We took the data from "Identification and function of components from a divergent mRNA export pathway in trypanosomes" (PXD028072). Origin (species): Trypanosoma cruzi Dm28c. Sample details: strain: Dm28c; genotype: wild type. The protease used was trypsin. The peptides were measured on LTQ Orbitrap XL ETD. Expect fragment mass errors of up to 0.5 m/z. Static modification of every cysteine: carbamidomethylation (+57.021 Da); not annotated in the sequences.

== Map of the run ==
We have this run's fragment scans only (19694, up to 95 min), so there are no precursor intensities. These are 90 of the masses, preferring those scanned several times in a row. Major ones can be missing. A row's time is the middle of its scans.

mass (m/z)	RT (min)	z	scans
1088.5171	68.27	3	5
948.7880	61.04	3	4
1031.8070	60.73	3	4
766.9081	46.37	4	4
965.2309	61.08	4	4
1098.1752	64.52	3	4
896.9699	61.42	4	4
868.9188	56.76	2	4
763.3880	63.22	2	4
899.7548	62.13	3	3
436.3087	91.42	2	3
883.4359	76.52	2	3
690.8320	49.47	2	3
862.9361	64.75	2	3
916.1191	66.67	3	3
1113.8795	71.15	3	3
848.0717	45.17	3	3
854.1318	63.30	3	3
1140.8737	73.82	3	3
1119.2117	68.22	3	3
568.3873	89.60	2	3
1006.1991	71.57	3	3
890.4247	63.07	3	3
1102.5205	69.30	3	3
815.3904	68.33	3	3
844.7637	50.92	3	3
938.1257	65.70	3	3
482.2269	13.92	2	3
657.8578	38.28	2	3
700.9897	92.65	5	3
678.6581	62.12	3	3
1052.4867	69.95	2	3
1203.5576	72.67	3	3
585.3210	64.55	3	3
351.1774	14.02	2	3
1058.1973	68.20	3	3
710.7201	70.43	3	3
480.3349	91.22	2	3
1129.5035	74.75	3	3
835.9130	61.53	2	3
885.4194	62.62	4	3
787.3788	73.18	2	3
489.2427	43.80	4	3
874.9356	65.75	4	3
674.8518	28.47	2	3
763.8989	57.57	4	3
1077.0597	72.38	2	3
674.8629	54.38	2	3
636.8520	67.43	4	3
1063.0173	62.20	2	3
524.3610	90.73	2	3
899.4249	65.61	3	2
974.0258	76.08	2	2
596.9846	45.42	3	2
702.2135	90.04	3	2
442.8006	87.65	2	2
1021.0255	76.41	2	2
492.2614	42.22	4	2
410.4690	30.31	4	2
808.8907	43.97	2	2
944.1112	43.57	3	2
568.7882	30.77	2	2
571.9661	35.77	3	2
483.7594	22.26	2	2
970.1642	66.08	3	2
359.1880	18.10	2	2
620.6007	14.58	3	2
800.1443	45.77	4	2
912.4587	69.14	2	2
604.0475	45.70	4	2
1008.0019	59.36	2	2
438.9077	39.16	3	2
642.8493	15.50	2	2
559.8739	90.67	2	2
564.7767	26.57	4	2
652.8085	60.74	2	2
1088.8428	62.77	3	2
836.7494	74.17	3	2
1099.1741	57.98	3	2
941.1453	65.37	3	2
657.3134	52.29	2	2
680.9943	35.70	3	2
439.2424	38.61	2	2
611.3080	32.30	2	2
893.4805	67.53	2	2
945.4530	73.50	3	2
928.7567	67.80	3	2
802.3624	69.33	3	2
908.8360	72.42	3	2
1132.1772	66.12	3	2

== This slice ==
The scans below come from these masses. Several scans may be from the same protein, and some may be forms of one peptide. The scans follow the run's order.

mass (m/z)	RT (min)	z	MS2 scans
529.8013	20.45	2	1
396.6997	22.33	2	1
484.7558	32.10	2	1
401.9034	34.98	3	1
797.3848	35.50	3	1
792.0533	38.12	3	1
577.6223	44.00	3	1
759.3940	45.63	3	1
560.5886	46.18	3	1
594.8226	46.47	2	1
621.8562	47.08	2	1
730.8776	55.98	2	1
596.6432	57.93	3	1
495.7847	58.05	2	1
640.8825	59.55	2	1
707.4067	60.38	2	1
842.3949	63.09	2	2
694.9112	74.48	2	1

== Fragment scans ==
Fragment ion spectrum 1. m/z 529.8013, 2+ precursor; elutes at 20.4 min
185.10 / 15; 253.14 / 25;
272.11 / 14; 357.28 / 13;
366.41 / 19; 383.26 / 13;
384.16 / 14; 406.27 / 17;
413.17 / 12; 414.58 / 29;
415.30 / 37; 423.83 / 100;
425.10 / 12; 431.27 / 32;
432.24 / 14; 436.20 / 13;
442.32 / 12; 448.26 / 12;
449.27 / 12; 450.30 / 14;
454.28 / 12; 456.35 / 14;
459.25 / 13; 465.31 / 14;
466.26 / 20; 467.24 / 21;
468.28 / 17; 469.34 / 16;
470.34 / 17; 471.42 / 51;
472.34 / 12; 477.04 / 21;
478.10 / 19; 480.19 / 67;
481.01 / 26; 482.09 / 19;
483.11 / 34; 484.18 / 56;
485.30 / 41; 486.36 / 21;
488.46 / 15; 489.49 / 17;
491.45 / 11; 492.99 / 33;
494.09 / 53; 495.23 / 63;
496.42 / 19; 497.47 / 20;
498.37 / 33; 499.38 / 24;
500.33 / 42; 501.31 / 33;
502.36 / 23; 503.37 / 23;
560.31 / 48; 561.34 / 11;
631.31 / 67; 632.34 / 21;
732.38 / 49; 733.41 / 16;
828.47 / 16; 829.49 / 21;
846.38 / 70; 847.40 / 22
Top candidate: VLNTAEQKR (confident)
Peak labels: y7²⁺ = 423.83, y7 = 846.38, y8²⁺ = 480.19, y5 = 631.31, y6 = 732.38, y4 = 560.31, y3 = 431.27, y7 M+1 = 847.40, y5 M+1 = 632.34, y6 M+1 = 733.41, a2 = 185.10, y4 M+1 = 561.34

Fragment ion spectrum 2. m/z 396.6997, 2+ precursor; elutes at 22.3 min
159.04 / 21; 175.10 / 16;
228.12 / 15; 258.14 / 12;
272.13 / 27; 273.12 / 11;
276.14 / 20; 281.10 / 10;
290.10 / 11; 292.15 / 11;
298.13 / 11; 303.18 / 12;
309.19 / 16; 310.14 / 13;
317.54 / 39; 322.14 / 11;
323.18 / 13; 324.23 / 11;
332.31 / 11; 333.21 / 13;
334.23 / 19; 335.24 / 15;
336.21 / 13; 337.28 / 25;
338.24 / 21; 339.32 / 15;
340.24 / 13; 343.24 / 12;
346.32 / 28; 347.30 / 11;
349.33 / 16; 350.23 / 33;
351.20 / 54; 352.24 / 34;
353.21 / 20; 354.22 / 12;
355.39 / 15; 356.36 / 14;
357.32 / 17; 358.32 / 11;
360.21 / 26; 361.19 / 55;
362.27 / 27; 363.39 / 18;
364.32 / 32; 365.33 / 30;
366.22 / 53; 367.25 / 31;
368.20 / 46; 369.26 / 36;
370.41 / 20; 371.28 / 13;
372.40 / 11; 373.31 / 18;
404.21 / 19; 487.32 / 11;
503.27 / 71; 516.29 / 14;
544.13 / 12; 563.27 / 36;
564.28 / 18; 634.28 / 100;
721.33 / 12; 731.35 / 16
Top candidate: ASMVQEK (confident)
Peak labels: y5 = 634.28, y4 = 503.27, y6²⁺ = 361.19, y5²⁺ = 317.54, b3-H2O = 272.13, b2 = 159.04, y2 = 276.14, y3 = 404.21, y6 = 721.33, y2-H2O = 258.14, b3 = 290.10

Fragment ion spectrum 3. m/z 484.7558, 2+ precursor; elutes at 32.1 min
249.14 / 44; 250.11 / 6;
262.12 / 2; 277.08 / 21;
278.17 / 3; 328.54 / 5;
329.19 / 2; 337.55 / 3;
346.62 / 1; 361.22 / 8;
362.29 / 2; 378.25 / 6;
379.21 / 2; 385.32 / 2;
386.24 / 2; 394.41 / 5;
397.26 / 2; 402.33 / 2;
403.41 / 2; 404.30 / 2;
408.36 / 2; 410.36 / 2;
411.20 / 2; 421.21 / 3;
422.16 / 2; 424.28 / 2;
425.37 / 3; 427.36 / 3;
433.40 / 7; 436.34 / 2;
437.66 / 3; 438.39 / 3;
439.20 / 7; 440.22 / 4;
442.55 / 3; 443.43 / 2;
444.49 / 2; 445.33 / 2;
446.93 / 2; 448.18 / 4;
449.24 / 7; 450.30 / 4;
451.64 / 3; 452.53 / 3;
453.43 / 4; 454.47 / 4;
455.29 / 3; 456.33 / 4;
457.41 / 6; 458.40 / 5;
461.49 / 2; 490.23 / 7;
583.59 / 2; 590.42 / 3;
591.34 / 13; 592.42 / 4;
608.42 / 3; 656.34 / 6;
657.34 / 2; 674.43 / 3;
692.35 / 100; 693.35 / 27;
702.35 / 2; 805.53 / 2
Top candidate: YITTEVSR (confident)
Peak labels: y6 = 692.35, a2 = 249.14, y6 M+1 = 693.35, b2 = 277.08, y5 = 591.34, y3 = 361.22, y4 = 490.23, b3 = 378.25, y5 M+1 = 592.42, y6-H2O = 674.43, b5 = 608.42, y2 = 262.12, b3 M+1 = 379.21, y3 M+1 = 362.29

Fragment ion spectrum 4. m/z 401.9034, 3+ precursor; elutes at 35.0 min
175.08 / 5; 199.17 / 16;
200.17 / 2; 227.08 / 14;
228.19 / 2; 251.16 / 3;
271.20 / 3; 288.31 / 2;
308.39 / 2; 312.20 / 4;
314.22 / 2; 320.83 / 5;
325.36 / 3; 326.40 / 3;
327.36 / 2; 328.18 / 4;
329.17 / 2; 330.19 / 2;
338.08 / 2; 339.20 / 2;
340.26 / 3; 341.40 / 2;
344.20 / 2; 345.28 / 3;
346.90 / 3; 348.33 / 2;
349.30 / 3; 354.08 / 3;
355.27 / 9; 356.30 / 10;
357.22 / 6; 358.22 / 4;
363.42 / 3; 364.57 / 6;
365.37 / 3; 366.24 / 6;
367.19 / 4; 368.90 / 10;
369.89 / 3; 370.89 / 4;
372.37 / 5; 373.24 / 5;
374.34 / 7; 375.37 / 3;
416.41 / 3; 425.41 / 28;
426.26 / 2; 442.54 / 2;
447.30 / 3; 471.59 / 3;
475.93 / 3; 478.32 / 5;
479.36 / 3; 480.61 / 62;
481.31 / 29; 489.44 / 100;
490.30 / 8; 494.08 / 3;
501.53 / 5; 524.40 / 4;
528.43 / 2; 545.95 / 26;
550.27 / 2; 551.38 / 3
Top candidate: LLQLSSHLHR (confident)
Peak labels: y8²⁺ = 489.44, y3 or y7²⁺ = 425.41, y9²⁺ = 545.95, a2 = 199.17, b2 = 227.08, y6²⁺ = 368.90, b3 = 355.27, y1 = 175.08, y2 = 312.20

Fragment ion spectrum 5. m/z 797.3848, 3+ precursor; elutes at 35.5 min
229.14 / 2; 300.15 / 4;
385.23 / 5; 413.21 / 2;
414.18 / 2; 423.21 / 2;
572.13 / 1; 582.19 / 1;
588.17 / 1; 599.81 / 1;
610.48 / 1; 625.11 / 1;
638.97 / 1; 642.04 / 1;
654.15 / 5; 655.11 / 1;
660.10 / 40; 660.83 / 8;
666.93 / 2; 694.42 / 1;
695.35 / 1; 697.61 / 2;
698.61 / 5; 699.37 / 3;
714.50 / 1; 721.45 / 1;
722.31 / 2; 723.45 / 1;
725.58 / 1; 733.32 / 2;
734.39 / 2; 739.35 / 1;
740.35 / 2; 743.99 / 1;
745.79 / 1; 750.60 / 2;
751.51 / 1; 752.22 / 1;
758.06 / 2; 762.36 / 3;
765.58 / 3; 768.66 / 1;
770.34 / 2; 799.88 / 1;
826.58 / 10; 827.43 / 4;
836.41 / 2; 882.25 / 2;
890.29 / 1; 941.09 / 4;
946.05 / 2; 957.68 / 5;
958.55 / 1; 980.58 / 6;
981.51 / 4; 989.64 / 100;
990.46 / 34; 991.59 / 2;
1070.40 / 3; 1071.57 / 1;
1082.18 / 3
Top candidate: VEAIPTQSPAPTQPHPNSDM[Oxidation]TR (confident)
Peak labels: y18²⁺ = 989.64, y18³⁺ = 660.10, b13²⁺ = 660.83, y18-H2O²⁺ = 980.58, a4 = 385.23, y17²⁺ = 941.09, b3 = 300.15, y9 = 1070.40, b4 = 413.21, y13²⁺ = 734.39, y7 = 836.41, y9 M+1 = 1071.57

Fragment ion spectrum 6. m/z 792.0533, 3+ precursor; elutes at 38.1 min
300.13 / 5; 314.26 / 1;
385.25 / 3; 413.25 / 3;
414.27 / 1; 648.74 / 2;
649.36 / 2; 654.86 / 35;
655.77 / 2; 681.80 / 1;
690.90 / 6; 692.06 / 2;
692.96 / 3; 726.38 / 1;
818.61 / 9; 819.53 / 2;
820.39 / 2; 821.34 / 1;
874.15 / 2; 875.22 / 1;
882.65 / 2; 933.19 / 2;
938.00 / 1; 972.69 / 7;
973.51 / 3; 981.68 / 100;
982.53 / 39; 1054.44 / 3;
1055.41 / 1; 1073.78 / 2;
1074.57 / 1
Relative to scan 5, this peptide measures about 15.99 Da lighter. The peaks in common include that scan's b3 and b4. Shifted by that mass, divided by the ion's charge: scan 5's y9 to 1054.44, y18²⁺ to 981.68, y18³⁺ to 654.86.
Top candidate: VEAIPTQSPAPTQPHPNSDMTR (probable)
Peak labels: y18²⁺ = 981.68, y18³⁺ = 654.86, y15²⁺ = 818.61, y18-H2O²⁺ = 972.69, y12²⁺ = 690.90, b3 = 300.13, b4 = 413.25, a4 = 385.25, y9 = 1054.44, y20²⁺ = 1073.78, y16²⁺ = 882.65, b4 M+1 = 414.27, y9 M+1 = 1055.41

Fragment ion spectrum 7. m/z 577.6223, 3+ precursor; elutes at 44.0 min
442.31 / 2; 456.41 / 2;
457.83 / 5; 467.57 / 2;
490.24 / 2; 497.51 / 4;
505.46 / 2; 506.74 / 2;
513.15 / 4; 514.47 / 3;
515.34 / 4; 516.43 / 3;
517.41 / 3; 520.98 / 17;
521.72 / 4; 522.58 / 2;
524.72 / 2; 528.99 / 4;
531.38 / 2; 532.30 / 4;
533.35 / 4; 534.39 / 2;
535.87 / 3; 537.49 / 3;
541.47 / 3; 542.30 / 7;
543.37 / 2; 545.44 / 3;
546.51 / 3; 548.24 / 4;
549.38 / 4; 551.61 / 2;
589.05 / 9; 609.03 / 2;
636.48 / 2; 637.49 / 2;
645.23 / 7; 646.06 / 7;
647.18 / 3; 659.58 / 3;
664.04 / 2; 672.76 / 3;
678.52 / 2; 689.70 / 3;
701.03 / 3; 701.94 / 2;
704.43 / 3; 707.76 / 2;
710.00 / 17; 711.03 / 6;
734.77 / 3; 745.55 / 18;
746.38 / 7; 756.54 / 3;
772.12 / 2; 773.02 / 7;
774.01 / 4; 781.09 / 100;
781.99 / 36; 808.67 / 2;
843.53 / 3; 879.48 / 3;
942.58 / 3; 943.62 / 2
Top candidate: AVAAELFDDEKHMVR (confident)
Peak labels: y13²⁺ = 781.09, y12²⁺ = 745.55, y11²⁺ = 710.00, y13³⁺ = 520.98, y9²⁺ = 589.05, y4 = 542.30, y4 M+1 = 543.37

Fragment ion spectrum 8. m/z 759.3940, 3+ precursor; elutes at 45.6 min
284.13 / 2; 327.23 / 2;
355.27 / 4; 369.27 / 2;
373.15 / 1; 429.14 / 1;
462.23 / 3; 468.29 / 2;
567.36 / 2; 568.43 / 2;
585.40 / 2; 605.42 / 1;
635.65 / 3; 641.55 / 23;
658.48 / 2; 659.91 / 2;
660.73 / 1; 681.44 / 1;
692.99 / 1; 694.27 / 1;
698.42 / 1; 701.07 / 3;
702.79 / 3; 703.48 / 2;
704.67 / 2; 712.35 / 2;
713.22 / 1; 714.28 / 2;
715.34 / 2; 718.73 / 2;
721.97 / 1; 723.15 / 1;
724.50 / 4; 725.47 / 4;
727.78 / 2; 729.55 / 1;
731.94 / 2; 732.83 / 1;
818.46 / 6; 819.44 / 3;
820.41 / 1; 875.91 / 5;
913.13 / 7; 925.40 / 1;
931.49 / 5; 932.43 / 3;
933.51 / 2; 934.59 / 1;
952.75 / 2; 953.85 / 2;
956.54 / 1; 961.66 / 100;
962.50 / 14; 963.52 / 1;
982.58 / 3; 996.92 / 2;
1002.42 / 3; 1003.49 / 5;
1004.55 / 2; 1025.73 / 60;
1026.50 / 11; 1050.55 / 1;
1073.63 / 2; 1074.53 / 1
Top candidate: LIGAPPGYVGHEEGGQLTEPVR (probable)
Peak labels: y18²⁺ = 961.66, y20²⁺ = 1025.73, y18³⁺ = 641.55, y17²⁺ = 913.13, b4 = 355.27, y19²⁺ = 996.92, a4 = 327.23

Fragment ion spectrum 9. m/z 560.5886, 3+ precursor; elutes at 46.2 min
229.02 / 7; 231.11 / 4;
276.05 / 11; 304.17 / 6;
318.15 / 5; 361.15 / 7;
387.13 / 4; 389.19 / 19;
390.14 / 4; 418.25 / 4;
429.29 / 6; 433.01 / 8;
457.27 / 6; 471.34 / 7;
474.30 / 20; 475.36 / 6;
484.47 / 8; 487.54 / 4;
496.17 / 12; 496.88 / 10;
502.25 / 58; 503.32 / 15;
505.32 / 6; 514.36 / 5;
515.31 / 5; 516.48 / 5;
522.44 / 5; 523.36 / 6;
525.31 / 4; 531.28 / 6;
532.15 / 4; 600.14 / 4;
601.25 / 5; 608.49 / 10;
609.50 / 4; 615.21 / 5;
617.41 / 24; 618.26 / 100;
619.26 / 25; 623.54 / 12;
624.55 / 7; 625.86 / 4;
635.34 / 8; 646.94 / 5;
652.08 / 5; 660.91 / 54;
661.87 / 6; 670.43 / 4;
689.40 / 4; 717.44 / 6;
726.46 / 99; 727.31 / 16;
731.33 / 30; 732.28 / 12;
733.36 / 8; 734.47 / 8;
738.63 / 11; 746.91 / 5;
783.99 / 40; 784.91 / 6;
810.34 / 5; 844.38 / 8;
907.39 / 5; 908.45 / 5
Top candidate: IDMSEYMEQHAVAR (confident)
Peak labels: y12²⁺ = 726.46, y11²⁺ = 660.91, y13²⁺ = 783.99, y10²⁺ = 617.41, y10-H2O²⁺ = 608.49, y8²⁺ = 471.34, b2 = 229.02, y7 = 810.34

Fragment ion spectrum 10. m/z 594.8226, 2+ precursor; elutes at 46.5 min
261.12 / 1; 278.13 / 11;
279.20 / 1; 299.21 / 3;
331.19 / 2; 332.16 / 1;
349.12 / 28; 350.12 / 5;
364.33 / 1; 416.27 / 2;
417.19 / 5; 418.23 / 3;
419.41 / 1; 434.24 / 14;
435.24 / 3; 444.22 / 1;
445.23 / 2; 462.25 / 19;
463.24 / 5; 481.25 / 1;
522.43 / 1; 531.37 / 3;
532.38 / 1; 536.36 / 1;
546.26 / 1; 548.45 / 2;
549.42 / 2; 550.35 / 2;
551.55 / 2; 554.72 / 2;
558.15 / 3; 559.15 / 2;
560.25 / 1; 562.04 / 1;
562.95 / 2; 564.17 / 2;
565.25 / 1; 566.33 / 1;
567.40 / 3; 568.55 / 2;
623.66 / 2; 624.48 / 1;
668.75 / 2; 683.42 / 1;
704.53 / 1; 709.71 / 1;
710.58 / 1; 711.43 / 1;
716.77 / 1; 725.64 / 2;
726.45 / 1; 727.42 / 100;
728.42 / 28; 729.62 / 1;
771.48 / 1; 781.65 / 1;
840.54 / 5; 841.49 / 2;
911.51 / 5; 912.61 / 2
Top candidate: YNAIPVIQDR (confident)
Peak labels: y6 = 727.42, y6 M+1 = 728.42, b3 = 349.12, b4 = 462.25, a4 = 434.24, b2 = 278.13, y7 = 840.54, y8 = 911.51, b4 M+1 = 463.24, b3 M+1 = 350.12, y3 = 418.23, y4 = 531.37, b4-NH3 = 445.23, y8 M+1 = 912.61, y7 M+1 = 841.49, y4 M+1 = 532.38

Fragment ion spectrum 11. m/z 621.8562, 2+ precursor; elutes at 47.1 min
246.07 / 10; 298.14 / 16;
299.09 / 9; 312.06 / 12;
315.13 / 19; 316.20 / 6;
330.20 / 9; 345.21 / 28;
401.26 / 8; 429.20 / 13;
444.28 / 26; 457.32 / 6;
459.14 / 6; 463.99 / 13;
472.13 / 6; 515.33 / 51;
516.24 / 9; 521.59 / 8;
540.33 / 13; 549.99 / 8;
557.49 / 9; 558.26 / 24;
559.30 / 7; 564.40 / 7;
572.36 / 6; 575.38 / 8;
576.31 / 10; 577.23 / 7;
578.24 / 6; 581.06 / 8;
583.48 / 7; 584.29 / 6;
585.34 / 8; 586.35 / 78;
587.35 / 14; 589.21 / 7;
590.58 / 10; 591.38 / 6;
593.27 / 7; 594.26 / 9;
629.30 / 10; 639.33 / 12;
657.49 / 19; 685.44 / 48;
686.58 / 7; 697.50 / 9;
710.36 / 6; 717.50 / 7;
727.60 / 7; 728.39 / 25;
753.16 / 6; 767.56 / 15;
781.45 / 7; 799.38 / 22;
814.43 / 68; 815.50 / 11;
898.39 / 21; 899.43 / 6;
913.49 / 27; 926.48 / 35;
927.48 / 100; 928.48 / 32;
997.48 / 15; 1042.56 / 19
Top candidate: VTEVEVAAVVAR (confident)
Peak labels: y6 = 586.35, y8 = 814.43, y5 = 515.33, y7 = 685.44, y3 = 345.21, y9 = 913.49, y4 = 444.28, b7 = 728.39, b5 = 558.26, b8 = 799.38, b9 = 898.39, y10 = 1042.56, b10 = 997.48, y6 M+1 = 587.35, b4 = 429.20, b5-H2O = 540.33, b3-H2O = 312.06, b6-H2O = 639.33, y8 M+1 = 815.50, a6 = 629.30, y2 = 246.07, b3 = 330.20, y5 M+1 = 516.24, a4 = 401.26, b8-H2O = 781.45, y7 M+1 = 686.58, b5 M+1 = 559.30, b7-H2O = 710.36, b9 M+1 = 899.43, y11²⁺ = 572.36, y9²⁺ = 457.32

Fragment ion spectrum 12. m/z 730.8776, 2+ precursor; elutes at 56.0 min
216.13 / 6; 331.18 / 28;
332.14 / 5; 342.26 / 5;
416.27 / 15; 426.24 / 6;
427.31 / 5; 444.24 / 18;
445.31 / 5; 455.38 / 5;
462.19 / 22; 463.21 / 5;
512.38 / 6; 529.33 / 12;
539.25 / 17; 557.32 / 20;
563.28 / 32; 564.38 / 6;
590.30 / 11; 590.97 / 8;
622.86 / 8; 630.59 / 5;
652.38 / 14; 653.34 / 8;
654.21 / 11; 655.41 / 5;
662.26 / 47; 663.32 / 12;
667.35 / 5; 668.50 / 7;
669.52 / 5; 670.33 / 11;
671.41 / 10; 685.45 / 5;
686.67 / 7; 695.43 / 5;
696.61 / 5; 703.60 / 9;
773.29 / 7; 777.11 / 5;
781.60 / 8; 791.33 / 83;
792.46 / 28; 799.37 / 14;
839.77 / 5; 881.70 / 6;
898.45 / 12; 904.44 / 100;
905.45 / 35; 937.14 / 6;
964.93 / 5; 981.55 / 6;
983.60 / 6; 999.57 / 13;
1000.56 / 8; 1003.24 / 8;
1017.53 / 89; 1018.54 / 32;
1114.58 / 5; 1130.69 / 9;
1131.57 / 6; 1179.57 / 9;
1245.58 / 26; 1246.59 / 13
Top candidate: SQDILLEVTDEAK (confident)
Peak labels: y8 = 904.44, y9 = 1017.53, y7 = 791.33, y6 = 662.26, y8 M+1 = 905.45, y9 M+1 = 1018.54, y5 = 563.28, b3 = 331.18, y7 M+1 = 792.46, y11 = 1245.58, y4 = 462.19, b5 = 557.32, b4 = 444.24, b5-H2O = 539.25, a4 = 416.27, b7 = 799.37, b6-H2O = 652.38, y11 M+1 = 1246.59, b9 = 999.57, b8 = 898.45, y6 M+1 = 663.32, a5 = 529.33, b6 = 670.33, y10 = 1130.69, b9 M+1 = 1000.56, y7-H2O = 773.29, b4-H2O = 426.24, b2 = 216.13, y10 M+1 = 1131.57, b9-H2O = 981.55, y5 M+1 = 564.38, b10 = 1114.58, b4 M+1 = 445.31, y4 M+1 = 463.21

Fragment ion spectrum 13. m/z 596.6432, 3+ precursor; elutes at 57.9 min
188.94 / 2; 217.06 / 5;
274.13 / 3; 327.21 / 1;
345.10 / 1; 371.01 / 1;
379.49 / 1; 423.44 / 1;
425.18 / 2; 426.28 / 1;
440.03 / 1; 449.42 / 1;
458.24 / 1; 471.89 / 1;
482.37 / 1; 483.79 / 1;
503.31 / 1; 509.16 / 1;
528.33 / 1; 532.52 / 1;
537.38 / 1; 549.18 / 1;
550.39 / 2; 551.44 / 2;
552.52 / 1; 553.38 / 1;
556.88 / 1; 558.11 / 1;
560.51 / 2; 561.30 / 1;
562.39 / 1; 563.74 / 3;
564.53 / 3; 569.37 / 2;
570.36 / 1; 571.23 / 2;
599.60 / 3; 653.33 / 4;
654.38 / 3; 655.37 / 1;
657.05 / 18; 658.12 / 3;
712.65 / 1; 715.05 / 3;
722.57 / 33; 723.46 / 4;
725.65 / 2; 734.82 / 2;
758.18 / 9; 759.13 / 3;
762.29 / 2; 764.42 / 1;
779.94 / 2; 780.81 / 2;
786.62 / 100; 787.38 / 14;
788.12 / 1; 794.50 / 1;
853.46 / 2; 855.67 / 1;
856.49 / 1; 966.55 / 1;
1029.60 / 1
Top candidate: SEGAMDAANLLKPMLAR (confident)
Peak labels: y15²⁺ = 786.62, y13²⁺ = 722.57, y12²⁺ = 657.05, y14²⁺ = 758.18, b2 = 217.06, y11²⁺ = 599.60, y10²⁺ = 563.74, b3 = 274.13

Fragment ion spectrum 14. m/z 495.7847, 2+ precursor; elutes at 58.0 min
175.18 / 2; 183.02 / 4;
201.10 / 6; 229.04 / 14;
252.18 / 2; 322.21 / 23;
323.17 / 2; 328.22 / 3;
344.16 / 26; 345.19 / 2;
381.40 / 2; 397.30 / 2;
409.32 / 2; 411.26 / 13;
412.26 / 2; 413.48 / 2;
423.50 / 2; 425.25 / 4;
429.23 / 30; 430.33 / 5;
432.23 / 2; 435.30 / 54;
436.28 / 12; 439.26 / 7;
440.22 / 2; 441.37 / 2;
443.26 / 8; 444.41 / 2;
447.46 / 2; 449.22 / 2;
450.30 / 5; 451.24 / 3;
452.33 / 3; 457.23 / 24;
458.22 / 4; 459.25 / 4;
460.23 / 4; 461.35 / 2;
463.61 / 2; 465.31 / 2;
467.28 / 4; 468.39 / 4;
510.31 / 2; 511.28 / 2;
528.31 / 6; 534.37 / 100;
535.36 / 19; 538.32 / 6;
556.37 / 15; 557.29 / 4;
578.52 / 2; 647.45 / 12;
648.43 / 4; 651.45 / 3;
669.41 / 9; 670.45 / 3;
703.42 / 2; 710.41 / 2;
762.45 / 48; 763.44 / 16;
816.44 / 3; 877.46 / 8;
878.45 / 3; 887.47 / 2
Top candidate: LDDIVLFR (confident)
Peak labels: y4 = 534.37, y3 = 435.30, y6 = 762.45, a4 = 429.23, b3 = 344.16, b4 = 457.23, y2 = 322.21, y4 M+1 = 535.36, y6 M+1 = 763.44, b5 = 556.37, b2 = 229.04, y5 = 647.45, y3 M+1 = 436.28, b6 = 669.41, y7 = 877.46, b5-H2O = 538.32, a5 = 528.31, a2 = 201.10, b5 M+1 = 557.29, b4 M+1 = 458.22, y5 M+1 = 648.43, y7 M+1 = 878.45, b7 = 816.44, b6 M+1 = 670.45, b6-H2O = 651.45, y1 = 175.18

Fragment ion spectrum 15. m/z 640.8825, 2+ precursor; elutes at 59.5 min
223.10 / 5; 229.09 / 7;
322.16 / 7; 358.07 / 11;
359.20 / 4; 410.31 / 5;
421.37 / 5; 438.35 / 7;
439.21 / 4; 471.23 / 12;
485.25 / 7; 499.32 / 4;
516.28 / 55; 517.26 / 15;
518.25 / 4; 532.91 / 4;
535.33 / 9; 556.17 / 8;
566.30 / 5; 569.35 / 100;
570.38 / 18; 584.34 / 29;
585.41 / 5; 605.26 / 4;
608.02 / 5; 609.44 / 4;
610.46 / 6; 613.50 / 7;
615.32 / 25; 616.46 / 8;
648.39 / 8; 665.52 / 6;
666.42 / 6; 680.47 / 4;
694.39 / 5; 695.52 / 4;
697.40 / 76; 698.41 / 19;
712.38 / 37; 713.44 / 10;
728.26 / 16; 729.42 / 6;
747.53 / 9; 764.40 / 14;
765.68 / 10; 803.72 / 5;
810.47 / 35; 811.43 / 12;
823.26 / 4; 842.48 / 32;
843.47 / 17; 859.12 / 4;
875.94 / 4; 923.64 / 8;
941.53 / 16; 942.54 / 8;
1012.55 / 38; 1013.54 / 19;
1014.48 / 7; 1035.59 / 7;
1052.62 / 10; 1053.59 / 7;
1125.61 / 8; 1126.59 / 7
Top candidate: VEELLQPLLAR (confident)
Peak labels: y5 = 569.35, y6 = 697.40, b6 = 712.38, y7 = 810.47, b5 = 584.34, y6 M+1 = 698.41, y5 M+1 = 570.38, y7 M+1 = 811.43, b4 = 471.23, b3 = 358.07, y9 = 1052.62, b6 M+1 = 713.44, y8 = 923.64, y9 M+1 = 1053.59, b5-H2O = 566.30, b6-H2O = 694.39, b5 M+1 = 585.41, y6-NH3 = 680.47, y3 = 359.20

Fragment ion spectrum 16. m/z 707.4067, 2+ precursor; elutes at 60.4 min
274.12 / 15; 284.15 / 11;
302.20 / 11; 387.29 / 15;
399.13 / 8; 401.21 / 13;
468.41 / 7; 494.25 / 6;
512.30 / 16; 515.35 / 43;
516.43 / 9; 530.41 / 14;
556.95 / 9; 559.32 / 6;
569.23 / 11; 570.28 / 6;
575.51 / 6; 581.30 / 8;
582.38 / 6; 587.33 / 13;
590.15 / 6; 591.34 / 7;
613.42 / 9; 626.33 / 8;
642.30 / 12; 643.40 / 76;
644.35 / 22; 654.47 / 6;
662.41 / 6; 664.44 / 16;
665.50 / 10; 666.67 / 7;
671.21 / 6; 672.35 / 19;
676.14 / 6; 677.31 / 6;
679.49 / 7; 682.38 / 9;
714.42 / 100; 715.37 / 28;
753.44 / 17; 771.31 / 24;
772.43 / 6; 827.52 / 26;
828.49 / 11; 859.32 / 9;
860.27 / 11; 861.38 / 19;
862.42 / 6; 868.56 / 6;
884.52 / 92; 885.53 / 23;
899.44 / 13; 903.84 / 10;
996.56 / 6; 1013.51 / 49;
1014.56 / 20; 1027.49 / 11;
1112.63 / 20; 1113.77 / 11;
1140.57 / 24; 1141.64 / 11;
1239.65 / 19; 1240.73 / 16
Top candidate: TSIVEGIAQQIVR (confident)
Peak labels: y6 = 714.42, y8 = 884.52, y5 = 643.40, y9 = 1013.51, y4 = 515.35, y6 M+1 = 715.37, y7 = 827.52, b11 = 1140.57, b8 = 771.31, y8 M+1 = 885.53, y5 M+1 = 644.35, y9 M+1 = 1014.56, y10 = 1112.63, b12 = 1239.65, a7 = 672.35, b8-H2O = 753.44, b5-H2O = 512.30, b12 M+1 = 1240.73, a3 or y2 = 274.12, y3 = 387.29, b5 = 530.41, b9 = 899.44, b4 = 401.21, b6 = 587.33, b10 = 1027.49, b11 M+1 = 1141.64, b6-H2O = 569.23, b3 = 302.20, y7 M+1 = 828.49, y10 M+1 = 1113.77, b3-H2O = 284.15, b7-H2O = 682.38, y10²⁺ = 556.95, y4 M+1 = 516.43, y11²⁺ = 613.42, y5-NH3 = 626.33, y9-NH3 = 996.56, a6 = 559.32, b8 M+1 = 772.43

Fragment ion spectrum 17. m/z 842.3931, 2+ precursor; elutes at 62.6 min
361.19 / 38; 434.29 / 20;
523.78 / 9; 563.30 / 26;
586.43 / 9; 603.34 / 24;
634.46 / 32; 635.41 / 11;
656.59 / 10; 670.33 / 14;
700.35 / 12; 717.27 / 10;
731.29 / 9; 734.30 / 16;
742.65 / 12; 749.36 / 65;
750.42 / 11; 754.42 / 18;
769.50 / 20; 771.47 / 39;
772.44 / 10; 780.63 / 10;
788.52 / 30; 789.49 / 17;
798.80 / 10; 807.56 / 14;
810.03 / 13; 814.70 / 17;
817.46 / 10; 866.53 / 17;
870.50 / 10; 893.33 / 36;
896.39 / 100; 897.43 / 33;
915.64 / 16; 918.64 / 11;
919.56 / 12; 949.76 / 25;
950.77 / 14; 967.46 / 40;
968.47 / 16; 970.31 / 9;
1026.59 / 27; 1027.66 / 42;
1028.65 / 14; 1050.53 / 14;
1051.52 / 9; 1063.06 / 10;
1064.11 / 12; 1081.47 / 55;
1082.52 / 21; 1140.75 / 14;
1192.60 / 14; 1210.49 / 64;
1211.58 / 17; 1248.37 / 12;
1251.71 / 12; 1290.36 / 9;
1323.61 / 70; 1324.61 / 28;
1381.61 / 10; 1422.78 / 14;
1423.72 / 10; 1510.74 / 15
Top candidate: NFVLENAFDAEMGAR (confident)
Peak labels: y8 = 896.39, y12 = 1323.61, y7 = 749.36, y11 = 1210.49, y10 = 1081.47, y9 = 967.46, b3 = 361.19, y8 M+1 = 897.43, y6 = 634.46, b7 = 788.52, y12 M+1 = 1324.61, y5 = 563.30, b5 = 603.34, y10 M+1 = 1082.52, y4 = 434.29, y11 M+1 = 1211.58, b7 M+1 = 789.49, y9 M+1 = 968.47, y13 = 1422.78, b9 = 1050.53, b6-NH3 = 700.35, y6 M+1 = 635.41, y7 M+1 = 750.42, b12 = 1381.61, y13 M+1 = 1423.72, b6 = 717.27, b9 M+1 = 1051.52, y7-H2O = 731.29

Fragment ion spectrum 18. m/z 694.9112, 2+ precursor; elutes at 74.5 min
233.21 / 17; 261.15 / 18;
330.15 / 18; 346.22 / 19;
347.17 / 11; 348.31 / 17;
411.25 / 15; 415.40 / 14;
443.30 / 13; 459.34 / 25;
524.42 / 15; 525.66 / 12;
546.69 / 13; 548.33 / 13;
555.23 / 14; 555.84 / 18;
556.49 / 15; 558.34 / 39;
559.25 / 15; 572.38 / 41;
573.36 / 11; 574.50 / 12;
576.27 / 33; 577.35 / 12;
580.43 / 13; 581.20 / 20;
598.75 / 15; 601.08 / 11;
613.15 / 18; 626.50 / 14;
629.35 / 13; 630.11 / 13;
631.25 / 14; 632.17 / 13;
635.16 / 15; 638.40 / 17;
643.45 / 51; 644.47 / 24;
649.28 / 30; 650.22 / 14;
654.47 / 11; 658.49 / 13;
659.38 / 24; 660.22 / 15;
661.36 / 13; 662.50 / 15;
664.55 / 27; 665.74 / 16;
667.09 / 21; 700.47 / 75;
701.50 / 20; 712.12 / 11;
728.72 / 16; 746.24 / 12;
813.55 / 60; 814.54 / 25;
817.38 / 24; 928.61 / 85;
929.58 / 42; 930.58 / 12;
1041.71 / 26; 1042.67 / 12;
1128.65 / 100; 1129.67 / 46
Top candidate: IFSLDLGALIAGAK (confident)
Peak labels: y12 = 1128.65, y10 = 928.61, y8 = 700.47, y9 = 813.55, y7 = 643.45, y12 M+1 = 1129.67, y10 M+1 = 929.58, y6 = 572.38, b5-H2O = 558.34, b5 = 576.27, y11 = 1041.71, y5 = 459.34, y9 M+1 = 814.54, y7 M+1 = 644.47, b8 = 817.38, y8 M+1 = 701.50, y4 = 346.22, b3-H2O = 330.15, b2 = 261.15, b3 = 348.31, y13²⁺ = 638.40, a2 = 233.21, b5-H2O M+1 = 559.25, a5 = 548.33, b4-H2O = 443.30, y11 M+1 = 1042.67, b5 M+1 = 577.35, y6 M+1 = 573.36

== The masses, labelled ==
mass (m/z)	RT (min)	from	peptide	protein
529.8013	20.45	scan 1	VLNTAEQKR	ATP-dependent Clp protease subunit (V5AYJ4)
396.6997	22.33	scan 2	ASMVQEK	ATP-dependent Clp protease subunit (V5AYJ4)
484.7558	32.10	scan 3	YITTEVSR	ATP-dependent Clp protease subunit (V5AYJ4)
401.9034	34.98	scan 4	LLQLSSHLHR	ATP-dependent Clp protease subunit (V5AYJ4)
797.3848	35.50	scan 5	VEAIPTQSPAPTQPHPNSDM[Oxidation]TR	ATP-dependent Clp protease subunit (V5AYJ4)
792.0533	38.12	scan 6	VEAIPTQSPAPTQPHPNSDMTR	ATP-dependent Clp protease subunit (V5AYJ4)
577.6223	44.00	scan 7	AVAAELFDDEKHMVR	ATP-dependent Clp protease subunit (V5AYJ4)
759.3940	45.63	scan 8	LIGAPPGYVGHEEGGQLTEPVR	ATP-dependent Clp protease subunit (V5AYJ4)
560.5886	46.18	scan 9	IDMSEYMEQHAVAR	ATP-dependent Clp protease subunit (V5AYJ4)
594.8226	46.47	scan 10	YNAIPVIQDR	ATP-dependent Clp protease subunit (V5AYJ4)
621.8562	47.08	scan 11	VTEVEVAAVVAR	ATP-dependent Clp protease subunit (V5AYJ4)
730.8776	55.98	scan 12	SQDILLEVTDEAK	ATP-dependent Clp protease subunit (V5AYJ4)
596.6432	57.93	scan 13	SEGAMDAANLLKPMLAR	ATP-dependent Clp protease subunit (V5AYJ4)
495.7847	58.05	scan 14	LDDIVLFR	ATP-dependent Clp protease subunit (V5AYJ4)
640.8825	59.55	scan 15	VEELLQPLLAR	ATP-dependent Clp protease subunit (V5AYJ4)
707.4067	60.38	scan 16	TSIVEGIAQQIVR	ATP-dependent Clp protease subunit (V5AYJ4)
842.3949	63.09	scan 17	NFVLENAFDAEMGAR	ATP-dependent Clp protease subunit (V5AYJ4)
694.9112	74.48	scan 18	IFSLDLGALIAGAK	ATP-dependent Clp protease subunit (V5AYJ4)

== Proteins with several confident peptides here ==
- Scans 1, 2, 3, 4, 5, 6, 7, 8, 9, 10, 11, 12, 13, 14, 15, 16, 17 and 18: 17 peptides of ATP-dependent Clp protease subunit (TCDM_12171, V5AYJ4). These scans cover residues 68-98, 212-224, 236-249, 288-304, 451-461, 503-512, 525-543, 560-569, 618-668, 759-766, 790-817 and 826-833 of its 878 residues.